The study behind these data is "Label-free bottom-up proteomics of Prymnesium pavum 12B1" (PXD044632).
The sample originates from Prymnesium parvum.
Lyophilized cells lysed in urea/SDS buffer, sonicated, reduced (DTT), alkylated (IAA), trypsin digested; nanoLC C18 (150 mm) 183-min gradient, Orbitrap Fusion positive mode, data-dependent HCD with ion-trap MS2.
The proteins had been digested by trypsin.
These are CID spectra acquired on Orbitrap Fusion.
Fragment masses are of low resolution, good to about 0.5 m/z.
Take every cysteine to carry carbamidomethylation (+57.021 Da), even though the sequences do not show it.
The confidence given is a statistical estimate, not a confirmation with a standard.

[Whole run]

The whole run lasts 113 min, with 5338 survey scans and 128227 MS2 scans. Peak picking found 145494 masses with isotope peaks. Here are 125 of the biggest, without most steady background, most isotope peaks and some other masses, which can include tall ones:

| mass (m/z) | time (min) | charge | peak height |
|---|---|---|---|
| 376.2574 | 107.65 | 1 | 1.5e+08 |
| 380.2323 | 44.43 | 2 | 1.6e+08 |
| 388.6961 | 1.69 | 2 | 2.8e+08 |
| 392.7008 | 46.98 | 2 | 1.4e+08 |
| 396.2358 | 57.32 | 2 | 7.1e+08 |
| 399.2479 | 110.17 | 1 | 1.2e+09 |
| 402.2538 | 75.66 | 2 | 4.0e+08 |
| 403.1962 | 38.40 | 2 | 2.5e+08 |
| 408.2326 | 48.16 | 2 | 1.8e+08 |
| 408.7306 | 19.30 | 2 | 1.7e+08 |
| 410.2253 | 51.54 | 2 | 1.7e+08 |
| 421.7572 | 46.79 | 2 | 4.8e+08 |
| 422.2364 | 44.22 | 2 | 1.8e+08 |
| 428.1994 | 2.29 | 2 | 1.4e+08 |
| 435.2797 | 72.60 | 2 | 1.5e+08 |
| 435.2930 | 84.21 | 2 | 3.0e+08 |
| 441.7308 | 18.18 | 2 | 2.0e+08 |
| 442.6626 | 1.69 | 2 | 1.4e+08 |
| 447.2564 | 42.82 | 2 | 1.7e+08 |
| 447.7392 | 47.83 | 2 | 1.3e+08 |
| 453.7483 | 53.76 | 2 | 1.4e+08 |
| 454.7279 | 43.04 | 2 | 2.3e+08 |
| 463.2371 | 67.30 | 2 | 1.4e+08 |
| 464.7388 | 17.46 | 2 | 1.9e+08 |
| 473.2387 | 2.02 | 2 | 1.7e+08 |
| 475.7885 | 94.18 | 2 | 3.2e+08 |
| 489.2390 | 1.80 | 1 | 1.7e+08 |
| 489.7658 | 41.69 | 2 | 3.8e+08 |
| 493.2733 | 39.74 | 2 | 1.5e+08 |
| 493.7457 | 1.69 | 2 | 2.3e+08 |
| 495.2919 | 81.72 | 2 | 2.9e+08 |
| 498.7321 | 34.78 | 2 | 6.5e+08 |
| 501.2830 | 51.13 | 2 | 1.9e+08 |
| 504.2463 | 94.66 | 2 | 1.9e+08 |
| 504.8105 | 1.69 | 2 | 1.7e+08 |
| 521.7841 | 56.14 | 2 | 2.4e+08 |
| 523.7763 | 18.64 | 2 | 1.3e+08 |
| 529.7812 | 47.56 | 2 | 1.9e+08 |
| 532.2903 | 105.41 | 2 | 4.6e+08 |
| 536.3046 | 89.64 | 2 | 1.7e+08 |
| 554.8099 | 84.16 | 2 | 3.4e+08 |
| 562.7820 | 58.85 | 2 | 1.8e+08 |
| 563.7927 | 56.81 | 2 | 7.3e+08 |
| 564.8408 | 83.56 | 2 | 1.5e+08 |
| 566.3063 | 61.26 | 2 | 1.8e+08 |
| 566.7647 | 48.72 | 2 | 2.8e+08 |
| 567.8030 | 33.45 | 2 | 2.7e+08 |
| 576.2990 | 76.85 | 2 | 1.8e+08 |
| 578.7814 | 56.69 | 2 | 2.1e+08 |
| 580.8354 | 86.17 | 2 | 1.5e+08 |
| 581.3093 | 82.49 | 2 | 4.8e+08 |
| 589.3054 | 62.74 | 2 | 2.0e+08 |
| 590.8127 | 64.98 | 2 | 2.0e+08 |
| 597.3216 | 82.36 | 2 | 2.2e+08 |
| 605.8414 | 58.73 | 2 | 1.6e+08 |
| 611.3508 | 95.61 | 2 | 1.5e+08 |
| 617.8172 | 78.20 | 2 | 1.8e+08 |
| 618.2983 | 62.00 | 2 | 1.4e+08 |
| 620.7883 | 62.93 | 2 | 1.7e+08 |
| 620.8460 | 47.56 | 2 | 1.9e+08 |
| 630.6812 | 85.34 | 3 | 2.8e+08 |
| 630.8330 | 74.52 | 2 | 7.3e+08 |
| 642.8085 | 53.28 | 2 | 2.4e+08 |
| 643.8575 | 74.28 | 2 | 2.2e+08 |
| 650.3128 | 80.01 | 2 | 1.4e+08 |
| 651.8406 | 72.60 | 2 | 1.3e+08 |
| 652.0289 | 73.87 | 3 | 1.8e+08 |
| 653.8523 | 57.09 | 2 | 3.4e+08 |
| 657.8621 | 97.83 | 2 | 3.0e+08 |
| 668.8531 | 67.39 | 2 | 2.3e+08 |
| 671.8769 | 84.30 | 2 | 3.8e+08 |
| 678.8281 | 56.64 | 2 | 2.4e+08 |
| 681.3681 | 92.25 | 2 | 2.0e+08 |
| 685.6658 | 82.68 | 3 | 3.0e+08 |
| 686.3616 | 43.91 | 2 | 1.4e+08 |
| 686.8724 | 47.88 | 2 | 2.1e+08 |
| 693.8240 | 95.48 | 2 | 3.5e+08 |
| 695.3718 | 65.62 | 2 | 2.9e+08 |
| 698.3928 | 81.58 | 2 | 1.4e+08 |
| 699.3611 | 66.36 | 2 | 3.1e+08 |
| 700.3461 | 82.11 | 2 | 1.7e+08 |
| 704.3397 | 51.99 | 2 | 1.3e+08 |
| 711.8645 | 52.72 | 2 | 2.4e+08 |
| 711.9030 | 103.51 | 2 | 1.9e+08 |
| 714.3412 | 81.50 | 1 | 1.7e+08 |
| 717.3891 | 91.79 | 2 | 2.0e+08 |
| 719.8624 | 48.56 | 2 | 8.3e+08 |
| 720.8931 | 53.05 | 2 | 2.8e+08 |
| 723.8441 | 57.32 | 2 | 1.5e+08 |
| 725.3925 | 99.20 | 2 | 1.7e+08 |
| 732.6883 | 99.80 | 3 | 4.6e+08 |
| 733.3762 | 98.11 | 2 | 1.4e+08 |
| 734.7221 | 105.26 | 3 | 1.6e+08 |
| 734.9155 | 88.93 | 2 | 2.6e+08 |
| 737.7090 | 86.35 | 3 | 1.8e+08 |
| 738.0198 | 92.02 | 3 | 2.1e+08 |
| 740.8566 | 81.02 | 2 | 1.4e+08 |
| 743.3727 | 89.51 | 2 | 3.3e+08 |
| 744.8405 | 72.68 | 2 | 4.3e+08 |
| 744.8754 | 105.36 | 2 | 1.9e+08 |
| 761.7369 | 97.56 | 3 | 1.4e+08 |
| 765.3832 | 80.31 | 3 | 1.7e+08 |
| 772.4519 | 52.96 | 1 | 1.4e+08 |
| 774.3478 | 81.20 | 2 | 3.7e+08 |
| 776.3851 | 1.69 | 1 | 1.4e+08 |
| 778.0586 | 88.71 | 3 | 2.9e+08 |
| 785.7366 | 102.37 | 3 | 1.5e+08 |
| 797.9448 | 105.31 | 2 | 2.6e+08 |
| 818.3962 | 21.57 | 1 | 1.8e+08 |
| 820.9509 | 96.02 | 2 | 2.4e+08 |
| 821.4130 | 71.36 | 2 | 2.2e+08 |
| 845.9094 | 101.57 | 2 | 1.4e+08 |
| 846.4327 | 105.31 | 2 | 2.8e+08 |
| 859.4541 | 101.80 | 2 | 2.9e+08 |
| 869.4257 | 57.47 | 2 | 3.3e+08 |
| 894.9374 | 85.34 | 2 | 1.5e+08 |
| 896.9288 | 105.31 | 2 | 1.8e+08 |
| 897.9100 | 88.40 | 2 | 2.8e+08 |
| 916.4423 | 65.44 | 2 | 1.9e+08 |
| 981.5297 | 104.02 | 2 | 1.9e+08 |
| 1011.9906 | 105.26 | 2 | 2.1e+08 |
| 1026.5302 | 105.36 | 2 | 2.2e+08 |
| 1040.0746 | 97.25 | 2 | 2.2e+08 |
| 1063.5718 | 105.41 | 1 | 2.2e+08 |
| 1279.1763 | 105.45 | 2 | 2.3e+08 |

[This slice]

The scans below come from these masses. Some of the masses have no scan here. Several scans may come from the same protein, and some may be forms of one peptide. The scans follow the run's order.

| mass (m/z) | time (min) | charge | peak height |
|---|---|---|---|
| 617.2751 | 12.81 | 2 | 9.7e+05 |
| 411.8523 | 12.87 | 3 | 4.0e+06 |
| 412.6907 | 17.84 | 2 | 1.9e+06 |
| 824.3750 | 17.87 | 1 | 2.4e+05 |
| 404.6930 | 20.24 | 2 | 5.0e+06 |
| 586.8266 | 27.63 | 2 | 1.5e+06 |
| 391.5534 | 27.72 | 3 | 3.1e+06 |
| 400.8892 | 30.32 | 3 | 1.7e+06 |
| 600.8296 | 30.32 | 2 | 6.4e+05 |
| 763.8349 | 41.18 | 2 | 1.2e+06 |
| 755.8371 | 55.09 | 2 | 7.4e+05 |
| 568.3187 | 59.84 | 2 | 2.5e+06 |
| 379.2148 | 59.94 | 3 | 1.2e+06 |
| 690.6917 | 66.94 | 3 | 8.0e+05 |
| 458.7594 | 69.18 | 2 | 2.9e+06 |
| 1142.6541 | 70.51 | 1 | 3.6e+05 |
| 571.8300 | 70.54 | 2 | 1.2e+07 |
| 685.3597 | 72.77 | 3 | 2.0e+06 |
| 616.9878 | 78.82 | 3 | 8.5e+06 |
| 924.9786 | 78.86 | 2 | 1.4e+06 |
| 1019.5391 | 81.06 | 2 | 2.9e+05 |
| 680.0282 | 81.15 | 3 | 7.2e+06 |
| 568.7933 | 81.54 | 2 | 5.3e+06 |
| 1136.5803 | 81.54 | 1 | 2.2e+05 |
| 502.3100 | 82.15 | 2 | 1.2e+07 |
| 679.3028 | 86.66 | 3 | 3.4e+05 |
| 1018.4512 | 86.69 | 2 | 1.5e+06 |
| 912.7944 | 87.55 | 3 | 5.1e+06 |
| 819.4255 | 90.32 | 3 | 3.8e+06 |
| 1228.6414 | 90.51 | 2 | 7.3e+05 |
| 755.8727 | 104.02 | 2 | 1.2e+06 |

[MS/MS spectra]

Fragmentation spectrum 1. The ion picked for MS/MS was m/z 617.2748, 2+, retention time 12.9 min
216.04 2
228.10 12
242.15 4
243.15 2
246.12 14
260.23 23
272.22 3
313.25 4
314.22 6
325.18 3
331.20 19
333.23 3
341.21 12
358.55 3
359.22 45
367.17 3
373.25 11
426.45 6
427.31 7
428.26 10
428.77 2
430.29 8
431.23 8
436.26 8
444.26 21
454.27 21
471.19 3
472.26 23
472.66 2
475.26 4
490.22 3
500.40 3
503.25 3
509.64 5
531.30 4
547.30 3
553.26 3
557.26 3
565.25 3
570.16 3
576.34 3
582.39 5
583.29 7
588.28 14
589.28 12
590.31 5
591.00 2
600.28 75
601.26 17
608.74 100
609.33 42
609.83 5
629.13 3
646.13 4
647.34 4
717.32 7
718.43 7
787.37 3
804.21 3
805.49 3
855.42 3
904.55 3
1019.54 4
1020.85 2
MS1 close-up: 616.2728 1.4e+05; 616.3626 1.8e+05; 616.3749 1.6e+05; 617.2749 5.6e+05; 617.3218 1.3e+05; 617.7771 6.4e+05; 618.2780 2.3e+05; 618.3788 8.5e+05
Best hit: ESYHEGTPASR, probability 0.99
Ions assigned: 333.23 y3, 359.22 y7 2+, 430.29 y4, 531.30 y5, 588.28 y6, 608.74 parent-H2O 2+, 646.13 b5, 717.32 y7, 804.21 b7

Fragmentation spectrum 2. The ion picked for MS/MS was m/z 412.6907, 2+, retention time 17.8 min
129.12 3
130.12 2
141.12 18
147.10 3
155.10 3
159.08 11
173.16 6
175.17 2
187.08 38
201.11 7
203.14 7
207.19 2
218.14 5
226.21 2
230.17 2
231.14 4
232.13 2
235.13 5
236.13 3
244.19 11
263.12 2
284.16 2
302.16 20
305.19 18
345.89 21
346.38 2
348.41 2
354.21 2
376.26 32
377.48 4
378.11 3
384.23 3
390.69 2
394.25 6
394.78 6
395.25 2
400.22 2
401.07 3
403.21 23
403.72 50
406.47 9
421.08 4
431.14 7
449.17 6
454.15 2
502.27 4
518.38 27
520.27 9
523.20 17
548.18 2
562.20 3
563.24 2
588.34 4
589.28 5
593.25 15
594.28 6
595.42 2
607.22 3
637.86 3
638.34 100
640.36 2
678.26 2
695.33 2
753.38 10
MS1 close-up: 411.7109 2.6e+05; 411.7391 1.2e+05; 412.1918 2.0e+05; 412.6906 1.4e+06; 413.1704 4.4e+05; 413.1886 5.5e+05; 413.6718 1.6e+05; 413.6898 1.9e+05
Best hit: ADDFASAK, probability 0.99
Ions assigned: 129.12 y1-H2O, 147.10 y1, 159.08 a2, 187.08 b2, 201.11 y2-NH3, 218.14 y2, 284.16 b3-H2O, 302.16 b3, 305.19 y3, 376.26 y4, 403.72 parent-H2O 2+, 431.14 b4-H2O, 449.17 b4, 502.27 b5-H2O, 520.27 b5, 523.20 y5, 589.28 b6-H2O, 607.22 b6, 638.34 y6, 678.26 b7, 753.38 y7

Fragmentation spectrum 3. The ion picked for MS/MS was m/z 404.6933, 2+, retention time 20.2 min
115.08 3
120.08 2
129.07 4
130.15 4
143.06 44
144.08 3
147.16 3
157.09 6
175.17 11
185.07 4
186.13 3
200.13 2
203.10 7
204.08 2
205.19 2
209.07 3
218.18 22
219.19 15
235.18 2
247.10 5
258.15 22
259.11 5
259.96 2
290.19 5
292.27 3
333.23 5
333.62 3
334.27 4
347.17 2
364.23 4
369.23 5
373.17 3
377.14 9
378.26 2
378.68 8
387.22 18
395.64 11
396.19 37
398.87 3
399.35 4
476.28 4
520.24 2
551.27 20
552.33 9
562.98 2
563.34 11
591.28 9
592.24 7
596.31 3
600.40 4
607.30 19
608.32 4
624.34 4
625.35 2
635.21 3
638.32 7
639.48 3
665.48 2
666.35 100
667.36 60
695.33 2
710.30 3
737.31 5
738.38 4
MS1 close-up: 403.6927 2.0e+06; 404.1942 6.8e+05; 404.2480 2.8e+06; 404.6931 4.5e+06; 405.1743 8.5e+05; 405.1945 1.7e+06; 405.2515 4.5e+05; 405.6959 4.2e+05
Best hit: AADFADAK, probability 0.99
Ions assigned: 115.08 a2, 120.08 imm(F), 130.15 y1-NH3, 143.06 b2, 147.16 y1, 200.13 y2-H2O, 218.18 y2, 258.15 b3, 333.23 y3, 387.22 b4-H2O or y4-NH3, 396.19 parent-H2O 2+, 476.28 b5, 551.27 y5, 552.33 y5 isotope, 591.28 b6, 666.35 y6, 737.31 y7

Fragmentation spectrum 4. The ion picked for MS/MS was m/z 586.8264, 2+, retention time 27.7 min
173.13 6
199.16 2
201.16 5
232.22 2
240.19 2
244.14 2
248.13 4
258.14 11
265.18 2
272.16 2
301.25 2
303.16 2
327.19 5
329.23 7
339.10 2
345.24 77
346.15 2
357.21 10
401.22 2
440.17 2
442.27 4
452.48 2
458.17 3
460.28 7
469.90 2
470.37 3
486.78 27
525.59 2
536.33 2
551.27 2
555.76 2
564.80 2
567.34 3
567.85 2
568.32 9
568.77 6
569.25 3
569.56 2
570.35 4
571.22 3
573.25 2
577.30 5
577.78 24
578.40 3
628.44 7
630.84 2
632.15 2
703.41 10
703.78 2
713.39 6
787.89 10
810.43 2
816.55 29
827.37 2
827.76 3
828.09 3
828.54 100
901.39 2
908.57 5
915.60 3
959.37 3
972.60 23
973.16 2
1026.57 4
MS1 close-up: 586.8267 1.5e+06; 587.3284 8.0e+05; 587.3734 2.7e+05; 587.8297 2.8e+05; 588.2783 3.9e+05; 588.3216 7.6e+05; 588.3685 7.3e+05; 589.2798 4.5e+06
Best hit: TVGVIDKDPTK, probability 0.99
Ions assigned: 173.13 a2, 201.16 b2, 240.19 b3-H2O, 248.13 y2, 258.14 b3, 327.19 y3-H2O, 329.23 a4, 345.24 y3, 357.21 b4, 460.28 y4, 470.37 b5, 486.78 y9 2+, 536.33 y10 2+, 567.34 b6-H2O, 568.32 b6-NH3, 570.35 y5-H2O, 577.78 parent-H2O 2+, 703.41 y6, 713.39 b7, 810.43 b8-H2O, 816.55 y7, 828.54 b8, 908.57 b9-NH3, 915.60 y8, 972.60 y9, 1026.57 b10

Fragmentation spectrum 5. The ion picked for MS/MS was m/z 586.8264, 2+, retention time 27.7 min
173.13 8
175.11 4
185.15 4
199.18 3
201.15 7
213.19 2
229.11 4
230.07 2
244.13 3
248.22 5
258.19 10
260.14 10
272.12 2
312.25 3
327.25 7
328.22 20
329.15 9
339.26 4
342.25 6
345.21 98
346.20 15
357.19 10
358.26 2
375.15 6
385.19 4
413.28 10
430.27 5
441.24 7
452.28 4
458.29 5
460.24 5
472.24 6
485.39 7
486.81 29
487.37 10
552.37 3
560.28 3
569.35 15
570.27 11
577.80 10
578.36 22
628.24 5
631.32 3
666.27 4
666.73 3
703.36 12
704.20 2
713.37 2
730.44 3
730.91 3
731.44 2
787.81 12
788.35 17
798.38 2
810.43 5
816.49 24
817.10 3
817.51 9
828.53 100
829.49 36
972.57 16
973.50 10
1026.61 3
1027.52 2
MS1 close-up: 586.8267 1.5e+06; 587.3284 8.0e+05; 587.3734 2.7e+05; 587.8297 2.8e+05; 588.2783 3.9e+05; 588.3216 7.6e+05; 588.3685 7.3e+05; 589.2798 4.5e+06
The same precursor as scan 4 and at about the same time. Shared peaks include scan 4's b10, y2, y3, y4, y6, y7, y9 and y9 2+.
Best hit: TVGVIDKDPTK, probability 0.99
Ions assigned: 173.13 a2, 201.15 b2, 248.22 y2, 258.19 b3, 327.25 y3-H2O, 328.22 y3-NH3, 339.26 b4-H2O, 345.21 y3, 357.19 b4, 358.26 b4 isotope, 452.28 b5-H2O, 458.29 y8 2+, 460.24 y4, 486.81 y9 2+, 577.80 parent-H2O 2+, 703.36 y6, 704.20 y6 isotope, 713.37 b7, 798.38 y7-H2O, 810.43 b8-H2O, 816.49 y7, 828.53 b8, 829.49 b8 isotope, 972.57 y9, 973.50 y9 isotope, 1026.61 b10, 1027.52 b10 isotope

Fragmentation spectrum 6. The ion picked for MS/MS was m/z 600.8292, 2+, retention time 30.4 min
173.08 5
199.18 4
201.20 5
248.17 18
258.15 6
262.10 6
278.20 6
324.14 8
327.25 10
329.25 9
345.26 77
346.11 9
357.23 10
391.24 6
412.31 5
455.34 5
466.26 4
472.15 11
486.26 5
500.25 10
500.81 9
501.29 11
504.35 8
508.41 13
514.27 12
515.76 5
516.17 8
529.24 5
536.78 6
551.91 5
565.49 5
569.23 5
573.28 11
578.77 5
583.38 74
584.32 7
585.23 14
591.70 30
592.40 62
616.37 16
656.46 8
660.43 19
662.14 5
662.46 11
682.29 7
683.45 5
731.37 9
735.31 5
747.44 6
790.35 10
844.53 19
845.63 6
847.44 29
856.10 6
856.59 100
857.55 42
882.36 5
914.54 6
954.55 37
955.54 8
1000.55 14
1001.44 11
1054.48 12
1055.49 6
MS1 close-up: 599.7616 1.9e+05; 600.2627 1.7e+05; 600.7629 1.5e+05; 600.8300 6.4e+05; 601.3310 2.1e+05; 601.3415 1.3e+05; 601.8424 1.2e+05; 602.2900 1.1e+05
Best hit: TVGVIDRDPTK, probability 0.99
Ions assigned: 173.08 a2, 201.20 b2, 248.17 y2, 258.15 b3, 327.25 y3-H2O, 329.25 a4, 345.26 y3, 357.23 b4, 500.81 y9 2+, 585.23 b6, 591.70 parent-H2O 2+, 616.37 y5, 731.37 y6, 844.53 y7, 845.63 y7 isotope, 856.59 b8, 857.55 b8 isotope, 1000.55 y9, 1001.44 y9 isotope, 1054.48 b10, 1055.49 b10 isotope

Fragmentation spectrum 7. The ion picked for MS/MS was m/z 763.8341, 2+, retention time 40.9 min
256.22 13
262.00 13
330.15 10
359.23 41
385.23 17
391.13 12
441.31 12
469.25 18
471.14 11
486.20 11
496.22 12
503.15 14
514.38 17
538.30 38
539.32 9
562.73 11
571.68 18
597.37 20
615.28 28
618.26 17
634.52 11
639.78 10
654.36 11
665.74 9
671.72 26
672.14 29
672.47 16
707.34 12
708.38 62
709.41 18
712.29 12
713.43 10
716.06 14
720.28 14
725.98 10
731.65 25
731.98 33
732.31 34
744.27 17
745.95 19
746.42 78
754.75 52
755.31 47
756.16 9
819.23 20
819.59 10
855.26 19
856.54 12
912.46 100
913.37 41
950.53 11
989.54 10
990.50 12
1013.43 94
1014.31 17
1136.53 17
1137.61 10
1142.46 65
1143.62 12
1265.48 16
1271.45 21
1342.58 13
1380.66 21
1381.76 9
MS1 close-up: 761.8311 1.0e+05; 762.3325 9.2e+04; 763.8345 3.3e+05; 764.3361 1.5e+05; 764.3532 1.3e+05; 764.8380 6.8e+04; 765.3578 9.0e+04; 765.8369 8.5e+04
Best hit: LAAEETGM[+15.9949]GLM[+15.9949]EDK, probability 0.99
Ions assigned: 256.22 b3, 262.00 y2, 385.23 b4, 391.13 y3, 486.20 a5, 496.22 b5-H2O, 514.38 b5, 538.30 y4, 539.32 y4 isotope, 571.68 y10 2+, 597.37 b6-H2O, 615.28 b6, 654.36 b7-H2O, 672.14 b7 or y12 2+, 707.34 y13 2+, 708.38 y6, 709.41 y6 isotope, 754.75 parent-H2O 2+, 819.23 b8, 855.26 y7, 912.46 y8, 913.37 y8 isotope, 989.54 b10, 1013.43 y9, 1014.31 y9 isotope, 1136.53 b11, 1137.61 b11 isotope, 1142.46 y10, 1143.62 y10 isotope, 1265.48 b12, 1271.45 y11, 1342.58 y12, 1380.66 b13, 1381.76 b13 isotope

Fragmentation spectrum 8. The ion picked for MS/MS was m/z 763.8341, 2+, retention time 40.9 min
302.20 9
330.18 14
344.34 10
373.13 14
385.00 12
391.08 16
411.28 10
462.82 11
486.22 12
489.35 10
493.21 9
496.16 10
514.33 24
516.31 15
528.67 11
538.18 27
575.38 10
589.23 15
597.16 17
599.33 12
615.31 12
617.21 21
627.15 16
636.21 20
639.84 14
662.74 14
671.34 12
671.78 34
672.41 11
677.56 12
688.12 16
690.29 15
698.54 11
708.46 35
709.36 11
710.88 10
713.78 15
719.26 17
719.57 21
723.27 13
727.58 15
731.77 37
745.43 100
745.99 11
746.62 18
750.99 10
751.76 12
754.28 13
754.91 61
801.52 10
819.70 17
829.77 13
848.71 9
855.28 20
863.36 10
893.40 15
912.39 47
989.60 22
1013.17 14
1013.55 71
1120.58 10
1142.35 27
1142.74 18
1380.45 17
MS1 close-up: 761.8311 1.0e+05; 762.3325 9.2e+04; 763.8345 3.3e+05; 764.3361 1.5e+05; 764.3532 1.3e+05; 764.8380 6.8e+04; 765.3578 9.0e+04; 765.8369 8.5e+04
The same precursor as scan 7 and at about the same time. Shared peaks include that scan's b13, y3, y4, y6, y7, y8, y9 and y10.
Best hit: LAAEETGM[+15.9949]GLM[+15.9949]EDK, probability 0.99
Ions assigned: 373.13 y3-H2O, 391.08 y3, 486.22 a5, 496.16 b5-H2O, 514.33 b5, 538.18 y4, 615.31 b6, 671.78 y12 2+, 690.29 y6-H2O, 708.46 y6, 709.36 y6 isotope, 754.91 parent-H2O 2+, 801.52 b8-H2O, 855.28 y7, 912.39 y8, 989.60 b10, 1013.55 y9, 1142.35 y10, 1380.45 b13

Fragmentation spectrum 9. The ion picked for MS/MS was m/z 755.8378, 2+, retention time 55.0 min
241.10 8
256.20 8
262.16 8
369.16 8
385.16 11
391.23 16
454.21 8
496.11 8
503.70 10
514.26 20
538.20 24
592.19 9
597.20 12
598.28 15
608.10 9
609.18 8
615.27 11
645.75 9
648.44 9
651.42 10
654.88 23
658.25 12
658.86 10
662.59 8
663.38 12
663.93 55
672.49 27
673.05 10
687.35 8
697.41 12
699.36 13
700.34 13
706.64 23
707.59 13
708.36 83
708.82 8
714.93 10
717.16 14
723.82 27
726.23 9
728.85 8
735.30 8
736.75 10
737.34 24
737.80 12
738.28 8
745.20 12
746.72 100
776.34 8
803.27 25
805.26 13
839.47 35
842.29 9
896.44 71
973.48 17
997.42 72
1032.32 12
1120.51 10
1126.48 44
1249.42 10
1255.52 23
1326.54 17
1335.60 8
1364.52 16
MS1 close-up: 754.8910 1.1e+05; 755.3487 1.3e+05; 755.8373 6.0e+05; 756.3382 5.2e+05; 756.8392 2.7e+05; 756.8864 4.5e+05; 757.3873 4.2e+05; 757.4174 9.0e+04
Compared with scan 7, the neutral mass is about 15.99 Da lighter. The peaks in common include that scan's b3, b4, b5, b6, y2, y3, y4 and y6. Moved by the same mass: that scan's b8 to 803.27, b10 to 973.48, b11 to 1120.51, b12 to 1249.42, b13 to 1364.52.
Best hit: LAAEETGMGLM[+15.9949]EDK, probability 0.99
Ions assigned: 256.20 b3, 262.16 y2, 385.16 b4, 391.23 y3, 514.26 b5, 538.20 y4, 597.20 b6-H2O, 615.27 b6, 651.42 y5, 663.93 y12 2+, 699.36 y13 2+, 708.36 y6, 746.72 parent-H2O 2+, 803.27 b8, 839.47 y7, 842.29 b9-H2O, 896.44 y8, 973.48 b10, 997.42 y9, 1120.51 b11, 1126.48 y10, 1249.42 b12, 1255.52 y11, 1326.54 y12, 1364.52 b13

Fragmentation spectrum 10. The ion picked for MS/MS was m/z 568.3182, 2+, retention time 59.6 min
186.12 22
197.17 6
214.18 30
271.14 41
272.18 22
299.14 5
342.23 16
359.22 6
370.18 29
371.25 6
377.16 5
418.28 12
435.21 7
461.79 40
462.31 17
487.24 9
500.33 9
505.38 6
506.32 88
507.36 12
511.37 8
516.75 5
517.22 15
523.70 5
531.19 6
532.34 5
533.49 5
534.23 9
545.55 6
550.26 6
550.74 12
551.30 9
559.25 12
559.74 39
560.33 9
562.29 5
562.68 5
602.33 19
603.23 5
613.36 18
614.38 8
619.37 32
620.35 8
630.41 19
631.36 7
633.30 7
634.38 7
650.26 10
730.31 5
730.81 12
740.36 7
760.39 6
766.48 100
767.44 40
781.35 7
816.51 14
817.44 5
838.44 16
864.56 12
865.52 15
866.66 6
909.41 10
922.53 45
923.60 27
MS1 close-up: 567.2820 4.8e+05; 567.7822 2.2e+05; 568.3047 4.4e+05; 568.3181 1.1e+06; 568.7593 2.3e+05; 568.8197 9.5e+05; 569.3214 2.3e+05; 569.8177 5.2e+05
Best hit: NVGVFLPHPR, probability 0.99
Ions assigned: 186.12 a2, 197.17 b2-NH3, 214.18 b2, 271.14 b3, 272.18 y2, 342.23 a4, 370.18 b4, 371.25 b4 isotope, 461.79 y8 2+, 500.33 b5-NH3, 506.32 y4, 507.36 y4 isotope, 511.37 y9 2+, 517.22 b5, 559.74 parent-H2O 2+, 602.33 y5-NH3 or a6, 613.36 b6-NH3, 614.38 b6-NH3 isotope, 619.37 y5, 620.35 y5 isotope, 630.41 b6, 631.36 b6 isotope, 766.48 y6, 767.44 y6 isotope, 864.56 b8, 865.52 y7, 866.66 y7 isotope, 922.53 y8, 923.60 y8 isotope

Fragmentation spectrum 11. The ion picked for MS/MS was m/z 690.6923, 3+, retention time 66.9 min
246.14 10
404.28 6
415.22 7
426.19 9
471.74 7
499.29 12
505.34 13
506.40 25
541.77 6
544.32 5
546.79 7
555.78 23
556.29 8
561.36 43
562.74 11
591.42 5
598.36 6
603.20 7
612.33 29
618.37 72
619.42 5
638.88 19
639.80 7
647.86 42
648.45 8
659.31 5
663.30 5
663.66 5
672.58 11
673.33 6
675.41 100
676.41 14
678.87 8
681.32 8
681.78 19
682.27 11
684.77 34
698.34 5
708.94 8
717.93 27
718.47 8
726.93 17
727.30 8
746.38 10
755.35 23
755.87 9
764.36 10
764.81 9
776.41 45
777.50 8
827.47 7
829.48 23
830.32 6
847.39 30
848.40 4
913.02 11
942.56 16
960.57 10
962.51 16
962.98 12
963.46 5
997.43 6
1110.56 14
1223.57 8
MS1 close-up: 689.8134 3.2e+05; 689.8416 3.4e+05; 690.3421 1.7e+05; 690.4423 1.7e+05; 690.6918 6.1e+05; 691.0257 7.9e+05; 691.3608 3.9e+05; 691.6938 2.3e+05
Best hit: VM[+15.9949]THPSTNILLATGGPAM[+15.9949]VK, probability 0.90
Ions assigned: 246.14 y2, 471.74 y10-H2O 2+, 499.29 b9 2+, 544.32 y5-NH3, 546.79 b10-H2O 2+, 555.78 b10 2+, 561.36 y5, 612.33 b11 2+, 618.37 y6, 619.42 y6 isotope, 638.88 b12-H2O 2+, 647.86 b12 2+, 675.41 y7, 676.41 y7 isotope, 684.77 parent-H2O 3+, 698.34 b13 2+, 717.93 b14-H2O 2+, 726.93 b14 2+, 746.38 b15-H2O 2+, 755.35 b15 2+, 776.41 y8, 777.50 y8 isotope, 829.48 y9-H2O, 830.32 y9-H2O isotope, 847.39 y9, 848.40 y9 isotope, 942.56 y10-H2O, 960.57 y10, 962.51 b19 2+, 997.43 b9, 1110.56 b10, 1223.57 b11

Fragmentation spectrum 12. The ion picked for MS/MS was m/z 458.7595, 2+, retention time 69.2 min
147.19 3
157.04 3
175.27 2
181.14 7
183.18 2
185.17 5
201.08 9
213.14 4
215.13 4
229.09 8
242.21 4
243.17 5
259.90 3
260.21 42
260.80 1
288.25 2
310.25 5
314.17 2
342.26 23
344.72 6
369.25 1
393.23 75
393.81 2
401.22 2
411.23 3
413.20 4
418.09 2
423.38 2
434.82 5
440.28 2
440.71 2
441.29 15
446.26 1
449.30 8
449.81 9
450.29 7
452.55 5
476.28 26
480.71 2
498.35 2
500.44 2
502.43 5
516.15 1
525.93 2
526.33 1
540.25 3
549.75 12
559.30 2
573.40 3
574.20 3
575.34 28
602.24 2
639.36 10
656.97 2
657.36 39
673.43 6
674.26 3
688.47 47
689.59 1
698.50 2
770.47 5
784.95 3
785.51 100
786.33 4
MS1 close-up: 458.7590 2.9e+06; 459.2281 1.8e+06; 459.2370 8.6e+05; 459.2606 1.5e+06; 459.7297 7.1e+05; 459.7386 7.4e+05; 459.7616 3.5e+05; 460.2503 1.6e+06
Best hit: MPLVSELK, probability 0.99
Ions assigned: 147.19 y1, 201.08 a2, 229.09 b2, 242.21 y2-H2O, 243.17 y2-NH3, 260.21 y2, 342.26 b3, 344.72 y6 2+, 393.23 y7 2+, 441.29 b4, 449.81 parent-H2O 2+, 476.28 y4, 575.34 y5, 639.36 b6-H2O, 657.36 b6, 688.47 y6, 689.59 y6 isotope, 770.47 b7, 785.51 y7, 786.33 y7 isotope

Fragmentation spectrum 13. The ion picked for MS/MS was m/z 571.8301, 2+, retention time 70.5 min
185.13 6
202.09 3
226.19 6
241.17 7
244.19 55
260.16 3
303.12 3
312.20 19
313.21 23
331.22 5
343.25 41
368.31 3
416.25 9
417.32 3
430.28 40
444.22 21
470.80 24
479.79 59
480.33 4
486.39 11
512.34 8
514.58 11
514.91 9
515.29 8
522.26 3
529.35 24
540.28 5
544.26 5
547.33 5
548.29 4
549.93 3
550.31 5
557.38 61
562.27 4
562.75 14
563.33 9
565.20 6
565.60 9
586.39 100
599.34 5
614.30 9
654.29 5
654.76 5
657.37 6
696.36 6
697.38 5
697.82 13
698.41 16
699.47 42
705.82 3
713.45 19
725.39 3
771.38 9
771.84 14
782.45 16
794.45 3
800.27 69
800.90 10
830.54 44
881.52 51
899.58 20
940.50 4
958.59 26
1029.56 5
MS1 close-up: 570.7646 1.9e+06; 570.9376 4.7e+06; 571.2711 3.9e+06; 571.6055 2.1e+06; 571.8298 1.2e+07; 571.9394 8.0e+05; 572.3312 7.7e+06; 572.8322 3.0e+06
Best hit: IAQMIGVSVPK, probability 0.99
Ions assigned: 185.13 b2, 226.19 y2-H2O, 244.19 y2, 313.21 b3, 343.25 y3, 416.25 a4, 430.28 y4, 444.22 b4, 470.80 y9-H2O 2+, 479.79 y9 2+, 512.34 y5-NH3, 515.29 y10 2+, 529.35 y5, 540.28 b5-NH3, 557.38 b5, 562.75 parent-H2O 2+, 586.39 y6, 614.30 b6, 696.36 b7-NH3, 699.47 y7, 713.45 b7, 782.45 b8-H2O, 830.54 y8, 881.52 b9-H2O, 899.58 b9, 940.50 y9-H2O, 958.59 y9, 1029.56 y10

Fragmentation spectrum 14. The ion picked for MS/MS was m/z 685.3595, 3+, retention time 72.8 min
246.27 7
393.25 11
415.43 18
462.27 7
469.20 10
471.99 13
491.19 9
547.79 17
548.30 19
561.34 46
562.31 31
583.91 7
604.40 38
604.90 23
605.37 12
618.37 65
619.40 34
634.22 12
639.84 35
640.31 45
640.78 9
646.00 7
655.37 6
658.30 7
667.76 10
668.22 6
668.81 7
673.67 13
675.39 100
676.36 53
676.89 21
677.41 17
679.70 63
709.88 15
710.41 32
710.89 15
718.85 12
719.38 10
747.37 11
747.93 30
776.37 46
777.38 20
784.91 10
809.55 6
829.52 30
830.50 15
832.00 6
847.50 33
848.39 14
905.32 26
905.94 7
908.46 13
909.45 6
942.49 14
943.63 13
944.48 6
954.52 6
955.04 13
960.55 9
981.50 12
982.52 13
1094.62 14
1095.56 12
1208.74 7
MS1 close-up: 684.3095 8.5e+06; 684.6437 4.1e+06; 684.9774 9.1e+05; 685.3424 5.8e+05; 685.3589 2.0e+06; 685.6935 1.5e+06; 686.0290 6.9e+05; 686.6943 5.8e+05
Compared with scan 11, the neutral mass is about 16.00 Da lighter. Shared peaks include scan 11's y2, y5, y6, y7, y8, y9 and y10. Moved by the same mass, divided by the ion's charge: that scan's b9 to 981.50, b9 2+ to 491.19, b10 to 1094.62, b10 2+ to 547.79, b11 2+ to 604.40.
Best hit: VMTHPSTNILLATGGPAM[+15.9949]VK, probability 0.99
Ions assigned: 246.27 y2, 393.25 y3, 469.20 b4, 471.99 y10-H2O 2+, 491.19 b9 2+, 547.79 b10 2+, 561.34 y5, 604.40 b11 2+, 618.37 y6, 619.40 y6 isotope, 640.31 b12 2+, 658.30 y7-NH3, 675.39 y7, 676.36 y7 isotope, 679.70 parent-H2O 3+, 709.88 b14-H2O 2+, 718.85 b14 2+, 747.37 b15 2+, 776.37 y8, 777.38 y8 isotope, 847.50 y9, 848.39 y9 isotope, 905.32 b18 2+, 954.52 b19 2+, 960.55 y10, 981.50 b9, 1094.62 b10, 1095.56 b10 isotope

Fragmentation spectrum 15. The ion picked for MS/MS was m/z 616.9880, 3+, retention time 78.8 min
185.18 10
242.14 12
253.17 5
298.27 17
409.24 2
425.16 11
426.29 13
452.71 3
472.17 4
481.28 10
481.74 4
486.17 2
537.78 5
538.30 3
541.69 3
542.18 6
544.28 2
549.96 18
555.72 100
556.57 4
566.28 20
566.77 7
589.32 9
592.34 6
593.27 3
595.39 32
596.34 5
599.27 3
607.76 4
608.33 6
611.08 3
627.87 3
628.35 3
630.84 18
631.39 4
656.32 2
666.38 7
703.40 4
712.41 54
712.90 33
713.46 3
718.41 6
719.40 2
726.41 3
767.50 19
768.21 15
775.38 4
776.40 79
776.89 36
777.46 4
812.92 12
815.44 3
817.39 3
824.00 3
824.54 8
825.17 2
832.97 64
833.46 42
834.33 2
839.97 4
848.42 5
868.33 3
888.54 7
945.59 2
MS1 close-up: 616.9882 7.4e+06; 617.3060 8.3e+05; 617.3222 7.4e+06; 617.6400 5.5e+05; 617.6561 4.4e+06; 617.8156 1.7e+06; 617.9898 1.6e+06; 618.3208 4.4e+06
Best hit: ALIQYEGIGHTAGIYSR, probability 0.99
Ions assigned: 185.18 b2, 298.27 b3, 425.16 y3, 426.29 b4, 481.28 y9 2+, 549.96 y15-H2O 3+ or y15-NH3 3+, 555.72 y15 3+, 566.28 y11 2+, 589.32 b5, 592.34 b11 2+, 595.39 y5, 596.34 y5 isotope, 627.87 b12 2+, 630.84 y12 2+, 666.38 y6, 712.41 y13 2+, 718.41 b6, 719.40 b6 isotope, 767.50 y7, 775.38 b7, 776.40 y14 2+, 832.97 y15 2+, 888.54 b8, 945.59 b9

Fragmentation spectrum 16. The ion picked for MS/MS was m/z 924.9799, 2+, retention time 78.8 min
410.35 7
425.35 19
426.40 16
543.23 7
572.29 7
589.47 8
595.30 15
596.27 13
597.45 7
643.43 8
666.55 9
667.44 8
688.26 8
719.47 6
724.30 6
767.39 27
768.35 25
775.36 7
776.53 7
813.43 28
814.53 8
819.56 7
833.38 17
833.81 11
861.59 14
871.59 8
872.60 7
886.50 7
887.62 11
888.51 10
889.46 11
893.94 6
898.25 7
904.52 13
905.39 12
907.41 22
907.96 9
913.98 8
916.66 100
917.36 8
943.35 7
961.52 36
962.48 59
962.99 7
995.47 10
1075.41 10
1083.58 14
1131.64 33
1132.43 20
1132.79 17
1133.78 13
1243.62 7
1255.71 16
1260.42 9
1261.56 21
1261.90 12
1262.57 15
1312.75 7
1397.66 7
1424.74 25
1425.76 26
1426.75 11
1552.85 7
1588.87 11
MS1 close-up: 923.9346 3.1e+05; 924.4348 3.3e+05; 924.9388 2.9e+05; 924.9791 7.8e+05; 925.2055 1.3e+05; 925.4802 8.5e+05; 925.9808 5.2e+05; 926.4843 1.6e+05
The same neutral mass as scan 15, in a different charge state and at about the same time. Shared peaks include that scan's b5, b7, y3, y5, y6, y7 and y14 2+.
Best hit: ALIQYEGIGHTAGIYSR, probability 0.99
Ions assigned: 425.35 y3, 572.29 b5-NH3, 589.47 b5, 595.30 y5, 666.55 y6, 767.39 y7, 775.36 b7, 776.53 y14 2+, 871.59 b8-NH3, 886.50 y8-H2O, 889.46 y16 2+, 904.52 y8, 943.35 y9-H2O, 961.52 y9, 1131.64 y11, 1243.62 y12-NH3, 1260.42 y12, 1424.74 b14, 1425.76 b14 isotope

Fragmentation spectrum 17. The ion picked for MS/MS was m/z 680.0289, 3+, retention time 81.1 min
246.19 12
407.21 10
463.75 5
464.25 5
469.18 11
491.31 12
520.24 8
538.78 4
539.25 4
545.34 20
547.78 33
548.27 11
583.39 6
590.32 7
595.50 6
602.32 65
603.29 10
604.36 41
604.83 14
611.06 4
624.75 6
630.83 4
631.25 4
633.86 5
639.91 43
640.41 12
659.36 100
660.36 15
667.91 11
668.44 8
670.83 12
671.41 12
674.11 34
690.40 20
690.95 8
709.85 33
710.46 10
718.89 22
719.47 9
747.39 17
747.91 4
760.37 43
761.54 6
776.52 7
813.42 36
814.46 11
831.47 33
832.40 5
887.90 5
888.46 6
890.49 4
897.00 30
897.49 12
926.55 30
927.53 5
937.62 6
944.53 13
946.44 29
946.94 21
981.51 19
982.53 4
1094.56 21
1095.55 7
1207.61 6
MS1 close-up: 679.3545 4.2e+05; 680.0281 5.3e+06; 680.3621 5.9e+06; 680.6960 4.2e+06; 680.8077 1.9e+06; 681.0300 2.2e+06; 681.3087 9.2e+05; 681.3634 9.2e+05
Compared with scan 14, the neutral mass is about 15.99 Da lighter. Shared peaks include that scan's b9 2+, b10, b10 2+, b11 2+, b12 2+, b14 2+, b15 2+ and y2. Shifted by that mass, divided by the ion's charge: scan 14's b18 2+ to 897.00, b19 2+ to 946.44, y5 to 545.34, y6 to 602.32, y7 to 659.36.
Best hit: VMTHPSTNILLATGGPAMVK, probability 0.99
Ions assigned: 246.19 y2, 463.75 y10-H2O 2+, 469.18 b4, 491.31 b9 2+, 538.78 b10-H2O 2+, 545.34 y5, 547.78 b10 2+, 595.50 b11-H2O 2+, 602.32 y6, 603.29 y6 isotope, 604.36 b11 2+, 630.83 b12-H2O 2+, 633.86 y13-H2O 2+, 639.91 b12 2+, 659.36 y7, 660.36 y7 isotope, 674.11 parent-H2O 3+, 690.40 b13 2+, 709.85 b14-H2O 2+, 718.89 b14 2+, 747.39 b15 2+, 760.37 y8, 761.54 y8 isotope, 776.52 y16-H2O 2+, 813.42 y9-H2O, 831.47 y9, 832.40 y9 isotope, 897.00 b18 2+, 926.55 y10-H2O, 937.62 b19-H2O 2+, 944.53 y10, 946.44 b19 2+, 981.51 b9, 982.53 b9 isotope, 1094.56 b10, 1095.55 b10 isotope, 1207.61 b11

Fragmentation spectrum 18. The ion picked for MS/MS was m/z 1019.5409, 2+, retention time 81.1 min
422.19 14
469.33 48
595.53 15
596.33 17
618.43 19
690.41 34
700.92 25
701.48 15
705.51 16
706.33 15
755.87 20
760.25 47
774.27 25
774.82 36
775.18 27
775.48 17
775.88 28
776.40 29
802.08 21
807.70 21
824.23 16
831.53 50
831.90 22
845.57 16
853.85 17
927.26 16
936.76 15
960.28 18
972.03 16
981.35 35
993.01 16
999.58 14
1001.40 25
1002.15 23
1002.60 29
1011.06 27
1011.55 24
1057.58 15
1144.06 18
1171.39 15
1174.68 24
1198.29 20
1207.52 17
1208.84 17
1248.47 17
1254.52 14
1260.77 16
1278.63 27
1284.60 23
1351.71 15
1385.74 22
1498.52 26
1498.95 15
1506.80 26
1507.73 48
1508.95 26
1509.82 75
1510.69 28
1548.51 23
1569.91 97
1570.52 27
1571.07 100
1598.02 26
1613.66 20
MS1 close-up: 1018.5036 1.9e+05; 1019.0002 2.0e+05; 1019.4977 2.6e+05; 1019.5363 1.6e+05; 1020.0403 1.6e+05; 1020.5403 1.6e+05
Same neutral mass as scan 17, in a different charge state and at about the same time. Recurring here: scan 17's b4, b9, b11, b13 2+, y8 and y9.
Best hit: VMTHPSTNILLATGGPAMVK, probability 0.90
Ions assigned: 469.33 b4, 690.41 b13 2+, 760.25 y8, 831.53 y9, 981.35 b9, 1057.58 y11, 1207.52 b11, 1260.77 b12-H2O, 1278.63 b12, 1284.60 y13, 1385.74 y14, 1569.91 y16

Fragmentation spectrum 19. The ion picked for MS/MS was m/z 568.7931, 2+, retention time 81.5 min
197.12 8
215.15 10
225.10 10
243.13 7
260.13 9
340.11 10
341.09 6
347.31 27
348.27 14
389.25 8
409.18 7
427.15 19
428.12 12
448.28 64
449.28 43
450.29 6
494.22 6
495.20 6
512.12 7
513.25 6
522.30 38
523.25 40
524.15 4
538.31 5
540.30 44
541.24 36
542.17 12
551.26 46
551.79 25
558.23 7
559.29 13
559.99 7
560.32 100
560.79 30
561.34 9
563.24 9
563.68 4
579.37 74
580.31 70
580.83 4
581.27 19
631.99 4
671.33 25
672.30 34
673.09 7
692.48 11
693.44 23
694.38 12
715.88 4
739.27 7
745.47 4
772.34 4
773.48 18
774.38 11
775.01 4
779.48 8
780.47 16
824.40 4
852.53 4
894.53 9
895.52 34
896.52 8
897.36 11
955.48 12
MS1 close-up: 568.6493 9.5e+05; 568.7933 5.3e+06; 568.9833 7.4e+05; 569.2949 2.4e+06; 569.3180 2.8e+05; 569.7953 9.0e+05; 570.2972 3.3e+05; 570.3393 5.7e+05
Best hit: EIDSLMTSLK, probability 0.99
Ions assigned: 215.15 a2, 225.10 b2-H2O, 260.13 y2, 340.11 b3-H2O, 347.31 y3, 427.15 b4-H2O, 448.28 y4, 540.30 b5-H2O, 558.23 b5, 559.99 parent-H2O 2+, 579.37 y5, 671.33 b6-H2O, 692.48 y6, 772.34 b7-H2O, 779.48 y7, 894.53 y8

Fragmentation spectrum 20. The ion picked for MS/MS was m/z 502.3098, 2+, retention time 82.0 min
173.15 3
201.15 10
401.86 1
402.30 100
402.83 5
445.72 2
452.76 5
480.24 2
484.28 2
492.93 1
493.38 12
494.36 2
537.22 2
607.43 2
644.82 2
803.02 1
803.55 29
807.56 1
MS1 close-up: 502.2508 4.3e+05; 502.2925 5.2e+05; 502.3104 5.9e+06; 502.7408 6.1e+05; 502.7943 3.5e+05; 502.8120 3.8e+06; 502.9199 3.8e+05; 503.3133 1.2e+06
Best hit: LSPVLALYK, probability 0.99
Ions assigned: 173.15 a2, 201.15 b2, 402.30 y7 2+, 493.38 parent-H2O 2+, 803.55 y7

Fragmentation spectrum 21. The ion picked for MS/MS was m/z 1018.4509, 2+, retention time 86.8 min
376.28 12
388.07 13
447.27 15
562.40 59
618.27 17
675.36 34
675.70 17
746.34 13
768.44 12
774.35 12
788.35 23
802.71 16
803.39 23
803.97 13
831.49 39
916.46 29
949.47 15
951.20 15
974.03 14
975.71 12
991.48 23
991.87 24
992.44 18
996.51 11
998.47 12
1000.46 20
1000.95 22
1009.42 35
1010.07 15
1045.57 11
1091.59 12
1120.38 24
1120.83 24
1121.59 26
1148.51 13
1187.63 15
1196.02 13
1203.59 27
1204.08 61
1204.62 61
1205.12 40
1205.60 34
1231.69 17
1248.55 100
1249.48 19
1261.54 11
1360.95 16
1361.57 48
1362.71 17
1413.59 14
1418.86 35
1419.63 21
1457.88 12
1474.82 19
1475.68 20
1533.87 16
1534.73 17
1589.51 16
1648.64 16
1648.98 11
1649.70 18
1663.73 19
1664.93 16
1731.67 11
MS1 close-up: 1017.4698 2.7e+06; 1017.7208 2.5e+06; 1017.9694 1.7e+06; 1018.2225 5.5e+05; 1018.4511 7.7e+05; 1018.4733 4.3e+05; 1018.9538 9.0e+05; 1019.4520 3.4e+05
Best hit: NCLDDGLQECGVIDAATGK, probability 0.99
Ions assigned: 376.28 y4, 388.07 b3, 447.27 y5, 562.40 y6, 618.27 b5, 675.36 y7 or b6, 774.35 y8, 788.35 b7, 831.49 y9, 916.46 b8, 991.48 y10, 1009.42 parent-H2O 2+, 1045.57 b9, 1120.38 y11, 1248.55 y12, 1249.48 y12 isotope, 1361.57 y13 or b12, 1418.86 y14, 1474.82 b13, 1475.68 b13 isotope, 1533.87 y15, 1534.73 y15 isotope, 1589.51 b14, 1648.64 y16, 1731.67 b16

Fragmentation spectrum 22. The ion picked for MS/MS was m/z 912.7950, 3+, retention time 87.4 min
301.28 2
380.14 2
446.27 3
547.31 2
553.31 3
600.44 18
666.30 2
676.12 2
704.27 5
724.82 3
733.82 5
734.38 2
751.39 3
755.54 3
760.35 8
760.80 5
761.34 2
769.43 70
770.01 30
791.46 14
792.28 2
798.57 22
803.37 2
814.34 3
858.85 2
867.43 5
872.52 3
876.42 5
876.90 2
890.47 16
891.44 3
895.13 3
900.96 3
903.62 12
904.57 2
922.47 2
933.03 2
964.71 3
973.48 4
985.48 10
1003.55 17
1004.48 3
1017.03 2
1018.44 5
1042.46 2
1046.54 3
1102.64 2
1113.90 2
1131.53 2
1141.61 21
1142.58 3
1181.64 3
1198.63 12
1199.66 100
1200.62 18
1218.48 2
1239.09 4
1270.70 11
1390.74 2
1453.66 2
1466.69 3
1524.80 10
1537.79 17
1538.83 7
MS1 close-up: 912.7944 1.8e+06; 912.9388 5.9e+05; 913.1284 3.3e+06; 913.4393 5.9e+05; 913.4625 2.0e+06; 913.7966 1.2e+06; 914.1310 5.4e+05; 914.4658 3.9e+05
Best hit: ASYSTGHPAIGVGPGNAPVLVDETADLK, probability 0.99
Ions assigned: 446.27 y4, 547.31 y5, 704.27 b7, 733.82 b16 2+, 760.35 b17-H2O 2+, 769.43 b17 2+, 770.01 y15 2+, 791.46 y7, 792.28 y7 isotope, 798.57 y16 2+, 876.42 y18 2+, 890.47 y8, 891.44 y8 isotope, 933.03 y19 2+, 973.48 b21 2+, 985.48 b10, 1003.55 y9, 1004.48 y9 isotope, 1017.03 y21 2+, 1042.46 b11, 1102.64 y10, 1141.61 b12, 1142.58 b12 isotope, 1198.63 b13, 1199.66 y11, 1200.62 y11 isotope, 1239.09 b26 2+, 1270.70 y12, 1466.69 b16, 1537.79 b17

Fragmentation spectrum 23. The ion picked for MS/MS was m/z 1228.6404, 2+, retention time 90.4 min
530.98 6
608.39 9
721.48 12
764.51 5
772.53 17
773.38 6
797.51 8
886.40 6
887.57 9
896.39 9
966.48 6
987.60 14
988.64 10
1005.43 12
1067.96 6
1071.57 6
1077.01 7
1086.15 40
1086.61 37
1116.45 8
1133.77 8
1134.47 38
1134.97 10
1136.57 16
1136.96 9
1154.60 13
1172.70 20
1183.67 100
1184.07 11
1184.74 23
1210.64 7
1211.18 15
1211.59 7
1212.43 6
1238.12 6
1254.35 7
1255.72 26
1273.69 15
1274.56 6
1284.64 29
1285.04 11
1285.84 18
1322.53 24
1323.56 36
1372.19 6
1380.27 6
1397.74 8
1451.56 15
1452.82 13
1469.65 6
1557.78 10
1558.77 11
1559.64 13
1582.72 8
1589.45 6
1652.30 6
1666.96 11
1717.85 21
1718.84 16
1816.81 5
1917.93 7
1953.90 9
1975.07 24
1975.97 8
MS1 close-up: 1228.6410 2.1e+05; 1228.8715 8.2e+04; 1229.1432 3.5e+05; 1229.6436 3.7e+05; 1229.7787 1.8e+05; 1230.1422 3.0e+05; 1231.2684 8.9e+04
Best hit: IATPVGTVCCITPVTNPTATAIAK, probability 0.99
Ions assigned: 721.48 b8-H2O, 772.53 y8, 773.38 y8 isotope, 886.40 y9, 987.60 y10, 988.64 y10 isotope, 1077.01 y21-H2O 2+, 1086.15 y21 2+, 1086.61 y11, 1136.57 y22 2+, 1154.60 b11-H2O, 1172.70 b11, 1183.67 y12, 1255.72 b12-H2O, 1273.69 b12, 1274.56 b12 isotope, 1284.64 y13, 1397.74 y14, 1469.65 b14, 1557.78 y15, 1558.77 y15 isotope, 1717.85 y16, 1718.84 y16 isotope, 1816.81 y17, 1917.93 y18, 1953.90 b19, 1975.07 y19, 1975.97 y19 isotope

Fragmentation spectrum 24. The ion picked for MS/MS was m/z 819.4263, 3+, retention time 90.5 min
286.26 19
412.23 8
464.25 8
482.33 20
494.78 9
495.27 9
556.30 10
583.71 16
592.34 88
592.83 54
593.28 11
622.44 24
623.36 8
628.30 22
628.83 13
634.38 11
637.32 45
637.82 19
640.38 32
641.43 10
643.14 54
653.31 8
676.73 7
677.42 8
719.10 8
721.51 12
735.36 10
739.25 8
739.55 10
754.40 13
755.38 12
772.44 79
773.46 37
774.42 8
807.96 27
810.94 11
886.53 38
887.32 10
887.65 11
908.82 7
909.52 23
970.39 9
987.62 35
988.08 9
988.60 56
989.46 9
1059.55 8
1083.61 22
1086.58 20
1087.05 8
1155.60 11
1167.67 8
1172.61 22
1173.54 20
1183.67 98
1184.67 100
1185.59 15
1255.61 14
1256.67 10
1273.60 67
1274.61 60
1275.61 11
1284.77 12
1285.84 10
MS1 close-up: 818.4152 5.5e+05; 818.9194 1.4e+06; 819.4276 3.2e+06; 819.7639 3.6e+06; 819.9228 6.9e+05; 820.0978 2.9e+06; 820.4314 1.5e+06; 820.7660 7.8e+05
The same neutral mass as scan 23, in a different charge state and at about the same time. The peaks in common include that scan's b11, b12, y8, y9, y10, y12 and y13.
Best hit: IATPVGTVCCITPVTNPTATAIAK, probability 0.90
Ions assigned: 286.26 b3, 464.25 b5-H2O, 482.33 b5, 592.34 y12 2+, 622.44 b7-H2O, 623.36 b7-H2O isotope, 628.30 b12-H2O 2+, 637.32 b12 2+, 640.38 b7, 641.43 b7 isotope, 643.14 y13 2+, 676.73 b13-H2O 2+, 721.51 b8-H2O, 735.36 b14 2+, 739.55 b8, 772.44 y8, 773.46 y8 isotope, 886.53 y9, 908.82 y17 2+, 987.62 y10, 988.08 y19 2+, 1059.55 b10, 1155.60 b23 2+, 1172.61 b11, 1173.54 b11 isotope, 1183.67 y12, 1255.61 b12-H2O, 1256.67 b12-H2O isotope, 1273.60 b12, 1274.61 b12 isotope, 1284.77 y13, 1285.84 y13 isotope

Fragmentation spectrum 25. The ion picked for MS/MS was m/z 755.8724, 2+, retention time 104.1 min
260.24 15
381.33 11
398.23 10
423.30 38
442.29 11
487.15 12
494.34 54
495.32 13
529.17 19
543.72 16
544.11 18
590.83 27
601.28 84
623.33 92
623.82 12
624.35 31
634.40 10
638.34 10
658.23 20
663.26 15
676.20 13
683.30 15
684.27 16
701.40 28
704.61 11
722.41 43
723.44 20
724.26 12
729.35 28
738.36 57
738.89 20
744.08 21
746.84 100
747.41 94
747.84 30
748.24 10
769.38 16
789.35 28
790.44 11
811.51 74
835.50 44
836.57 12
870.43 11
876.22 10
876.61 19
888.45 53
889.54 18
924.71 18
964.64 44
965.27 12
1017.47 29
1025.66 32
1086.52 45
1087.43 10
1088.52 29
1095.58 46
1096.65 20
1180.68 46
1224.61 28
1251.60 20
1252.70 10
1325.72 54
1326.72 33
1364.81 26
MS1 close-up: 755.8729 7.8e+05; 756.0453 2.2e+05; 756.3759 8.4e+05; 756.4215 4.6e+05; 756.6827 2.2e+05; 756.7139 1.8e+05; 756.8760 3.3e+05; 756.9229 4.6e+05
Best hit: GQTEMELVEAYIK, probability 0.99
Ions assigned: 260.24 y2, 398.23 b4-H2O, 423.30 y3, 494.34 y4, 495.32 y4 isotope, 529.17 b5-H2O, 623.33 y5, 658.23 b6-H2O, 663.26 y11 2+, 676.20 b6, 722.41 y6, 723.44 y6 isotope, 746.84 parent-H2O 2+, 789.35 b7, 790.44 b7 isotope, 835.50 y7, 836.57 y7 isotope, 870.43 b8-H2O, 888.45 b8, 889.54 b8 isotope, 964.64 y8, 1017.47 b9, 1088.52 b10, 1095.58 y9, 1096.65 y9 isotope, 1224.61 y10, 1251.60 b11, 1252.70 b11 isotope, 1325.72 y11, 1326.72 y11 isotope

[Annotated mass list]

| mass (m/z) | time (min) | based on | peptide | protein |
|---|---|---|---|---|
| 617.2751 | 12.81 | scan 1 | ESYHEGTPASR | Aldehyde-alcohol dehydrogenase (A0AB34JLU9) |
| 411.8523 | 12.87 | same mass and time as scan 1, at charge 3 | ESYHEGTPASR | Aldehyde-alcohol dehydrogenase (A0AB34JLU9) |
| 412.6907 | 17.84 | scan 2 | ADDFASAK | a variant or close relative of Aldehyde-alcohol dehydrogenase (A0AB34JLU9) |
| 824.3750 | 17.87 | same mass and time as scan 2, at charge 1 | ADDFASAK | a variant or close relative of Aldehyde-alcohol dehydrogenase (A0AB34JLU9) |
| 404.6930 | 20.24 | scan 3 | AADFADAK | Aldehyde-alcohol dehydrogenase (A0AB34JLU9) |
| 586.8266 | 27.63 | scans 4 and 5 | TVGVIDKDPTK | Aldehyde-alcohol dehydrogenase (A0AB34JLU9) |
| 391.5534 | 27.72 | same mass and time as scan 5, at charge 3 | TVGVIDKDPTK | Aldehyde-alcohol dehydrogenase (A0AB34JLU9) |
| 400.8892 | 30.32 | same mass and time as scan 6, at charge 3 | TVGVIDRDPTK | a variant or close relative of Aldehyde-alcohol dehydrogenase (A0AB34JLU9) |
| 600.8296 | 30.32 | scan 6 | TVGVIDRDPTK | a variant or close relative of Aldehyde-alcohol dehydrogenase (A0AB34JLU9) |
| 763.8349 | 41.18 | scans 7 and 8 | LAAEETGM[+15.9949]GLM[+15.9949]EDK | Aldehyde-alcohol dehydrogenase (A0AB34JLU9) |
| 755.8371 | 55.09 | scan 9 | LAAEETGMGLM[+15.9949]EDK | Aldehyde-alcohol dehydrogenase (A0AB34JLU9) |
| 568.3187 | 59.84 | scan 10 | NVGVFLPHPR | Aldehyde-alcohol dehydrogenase (A0AB34JLU9) |
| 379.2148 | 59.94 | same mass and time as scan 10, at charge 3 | NVGVFLPHPR | Aldehyde-alcohol dehydrogenase (A0AB34JLU9) |
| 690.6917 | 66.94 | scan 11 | VM[+15.9949]THPSTNILLATGGPAM[+15.9949]VK | Aldehyde-alcohol dehydrogenase (A0AB34JLU9) |
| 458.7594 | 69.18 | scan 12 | MPLVSELK | Aldehyde-alcohol dehydrogenase (A0AB34JLU9) |
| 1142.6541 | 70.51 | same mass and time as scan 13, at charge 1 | IAQMIGVSVPK | Aldehyde-alcohol dehydrogenase (A0AB34JLU9) |
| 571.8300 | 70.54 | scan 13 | IAQMIGVSVPK | Aldehyde-alcohol dehydrogenase (A0AB34JLU9) |
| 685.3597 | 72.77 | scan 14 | VMTHPSTNILLATGGPAM[+15.9949]VK | Aldehyde-alcohol dehydrogenase (A0AB34JLU9) |
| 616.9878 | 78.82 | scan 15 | ALIQYEGIGHTAGIYSR | Aldehyde-alcohol dehydrogenase (A0AB34JLU9) |
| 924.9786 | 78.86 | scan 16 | ALIQYEGIGHTAGIYSR | Aldehyde-alcohol dehydrogenase (A0AB34JLU9) |
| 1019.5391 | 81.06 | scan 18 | VMTHPSTNILLATGGPAMVK | Aldehyde-alcohol dehydrogenase (A0AB34JLU9) |
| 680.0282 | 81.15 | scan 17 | VMTHPSTNILLATGGPAMVK | Aldehyde-alcohol dehydrogenase (A0AB34JLU9) |
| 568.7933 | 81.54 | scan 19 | EIDSLMTSLK | Aldehyde-alcohol dehydrogenase (A0AB34JLU9) |
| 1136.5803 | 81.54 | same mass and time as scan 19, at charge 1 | EIDSLMTSLK | Aldehyde-alcohol dehydrogenase (A0AB34JLU9) |
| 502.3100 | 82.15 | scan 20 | LSPVLALYK | Aldehyde-alcohol dehydrogenase (A0AB34JLU9) |
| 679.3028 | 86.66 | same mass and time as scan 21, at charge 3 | NCLDDGLQECGVIDAATGK | Aldehyde-alcohol dehydrogenase (A0AB34JLU9) |
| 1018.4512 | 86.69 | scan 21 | NCLDDGLQECGVIDAATGK | Aldehyde-alcohol dehydrogenase (A0AB34JLU9) |
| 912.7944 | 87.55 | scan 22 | ASYSTGHPAIGVGPGNAPVLVDETADLK | Aldehyde-alcohol dehydrogenase (A0AB34JLU9) |
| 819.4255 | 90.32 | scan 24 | IATPVGTVCCITPVTNPTATAIAK | Aldehyde-alcohol dehydrogenase (A0AB34JLU9) |
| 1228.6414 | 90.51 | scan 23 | IATPVGTVCCITPVTNPTATAIAK | Aldehyde-alcohol dehydrogenase (A0AB34JLU9) |
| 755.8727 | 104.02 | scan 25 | GQTEMELVEAYIK | Aldehyde-alcohol dehydrogenase (A0AB34JLU9) |

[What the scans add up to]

- Scans 1, 2, 3, 4, 5, 6, 7, 8, 9, 10, 11, 12, 13, 14, 15, 16, 17, 18, 19, 20, 21, 22, 23, 24 and 25: 17 peptides of Aldehyde-alcohol dehydrogenase (AB1Y20_021658, A0AB34JLU9) or of its close relatives.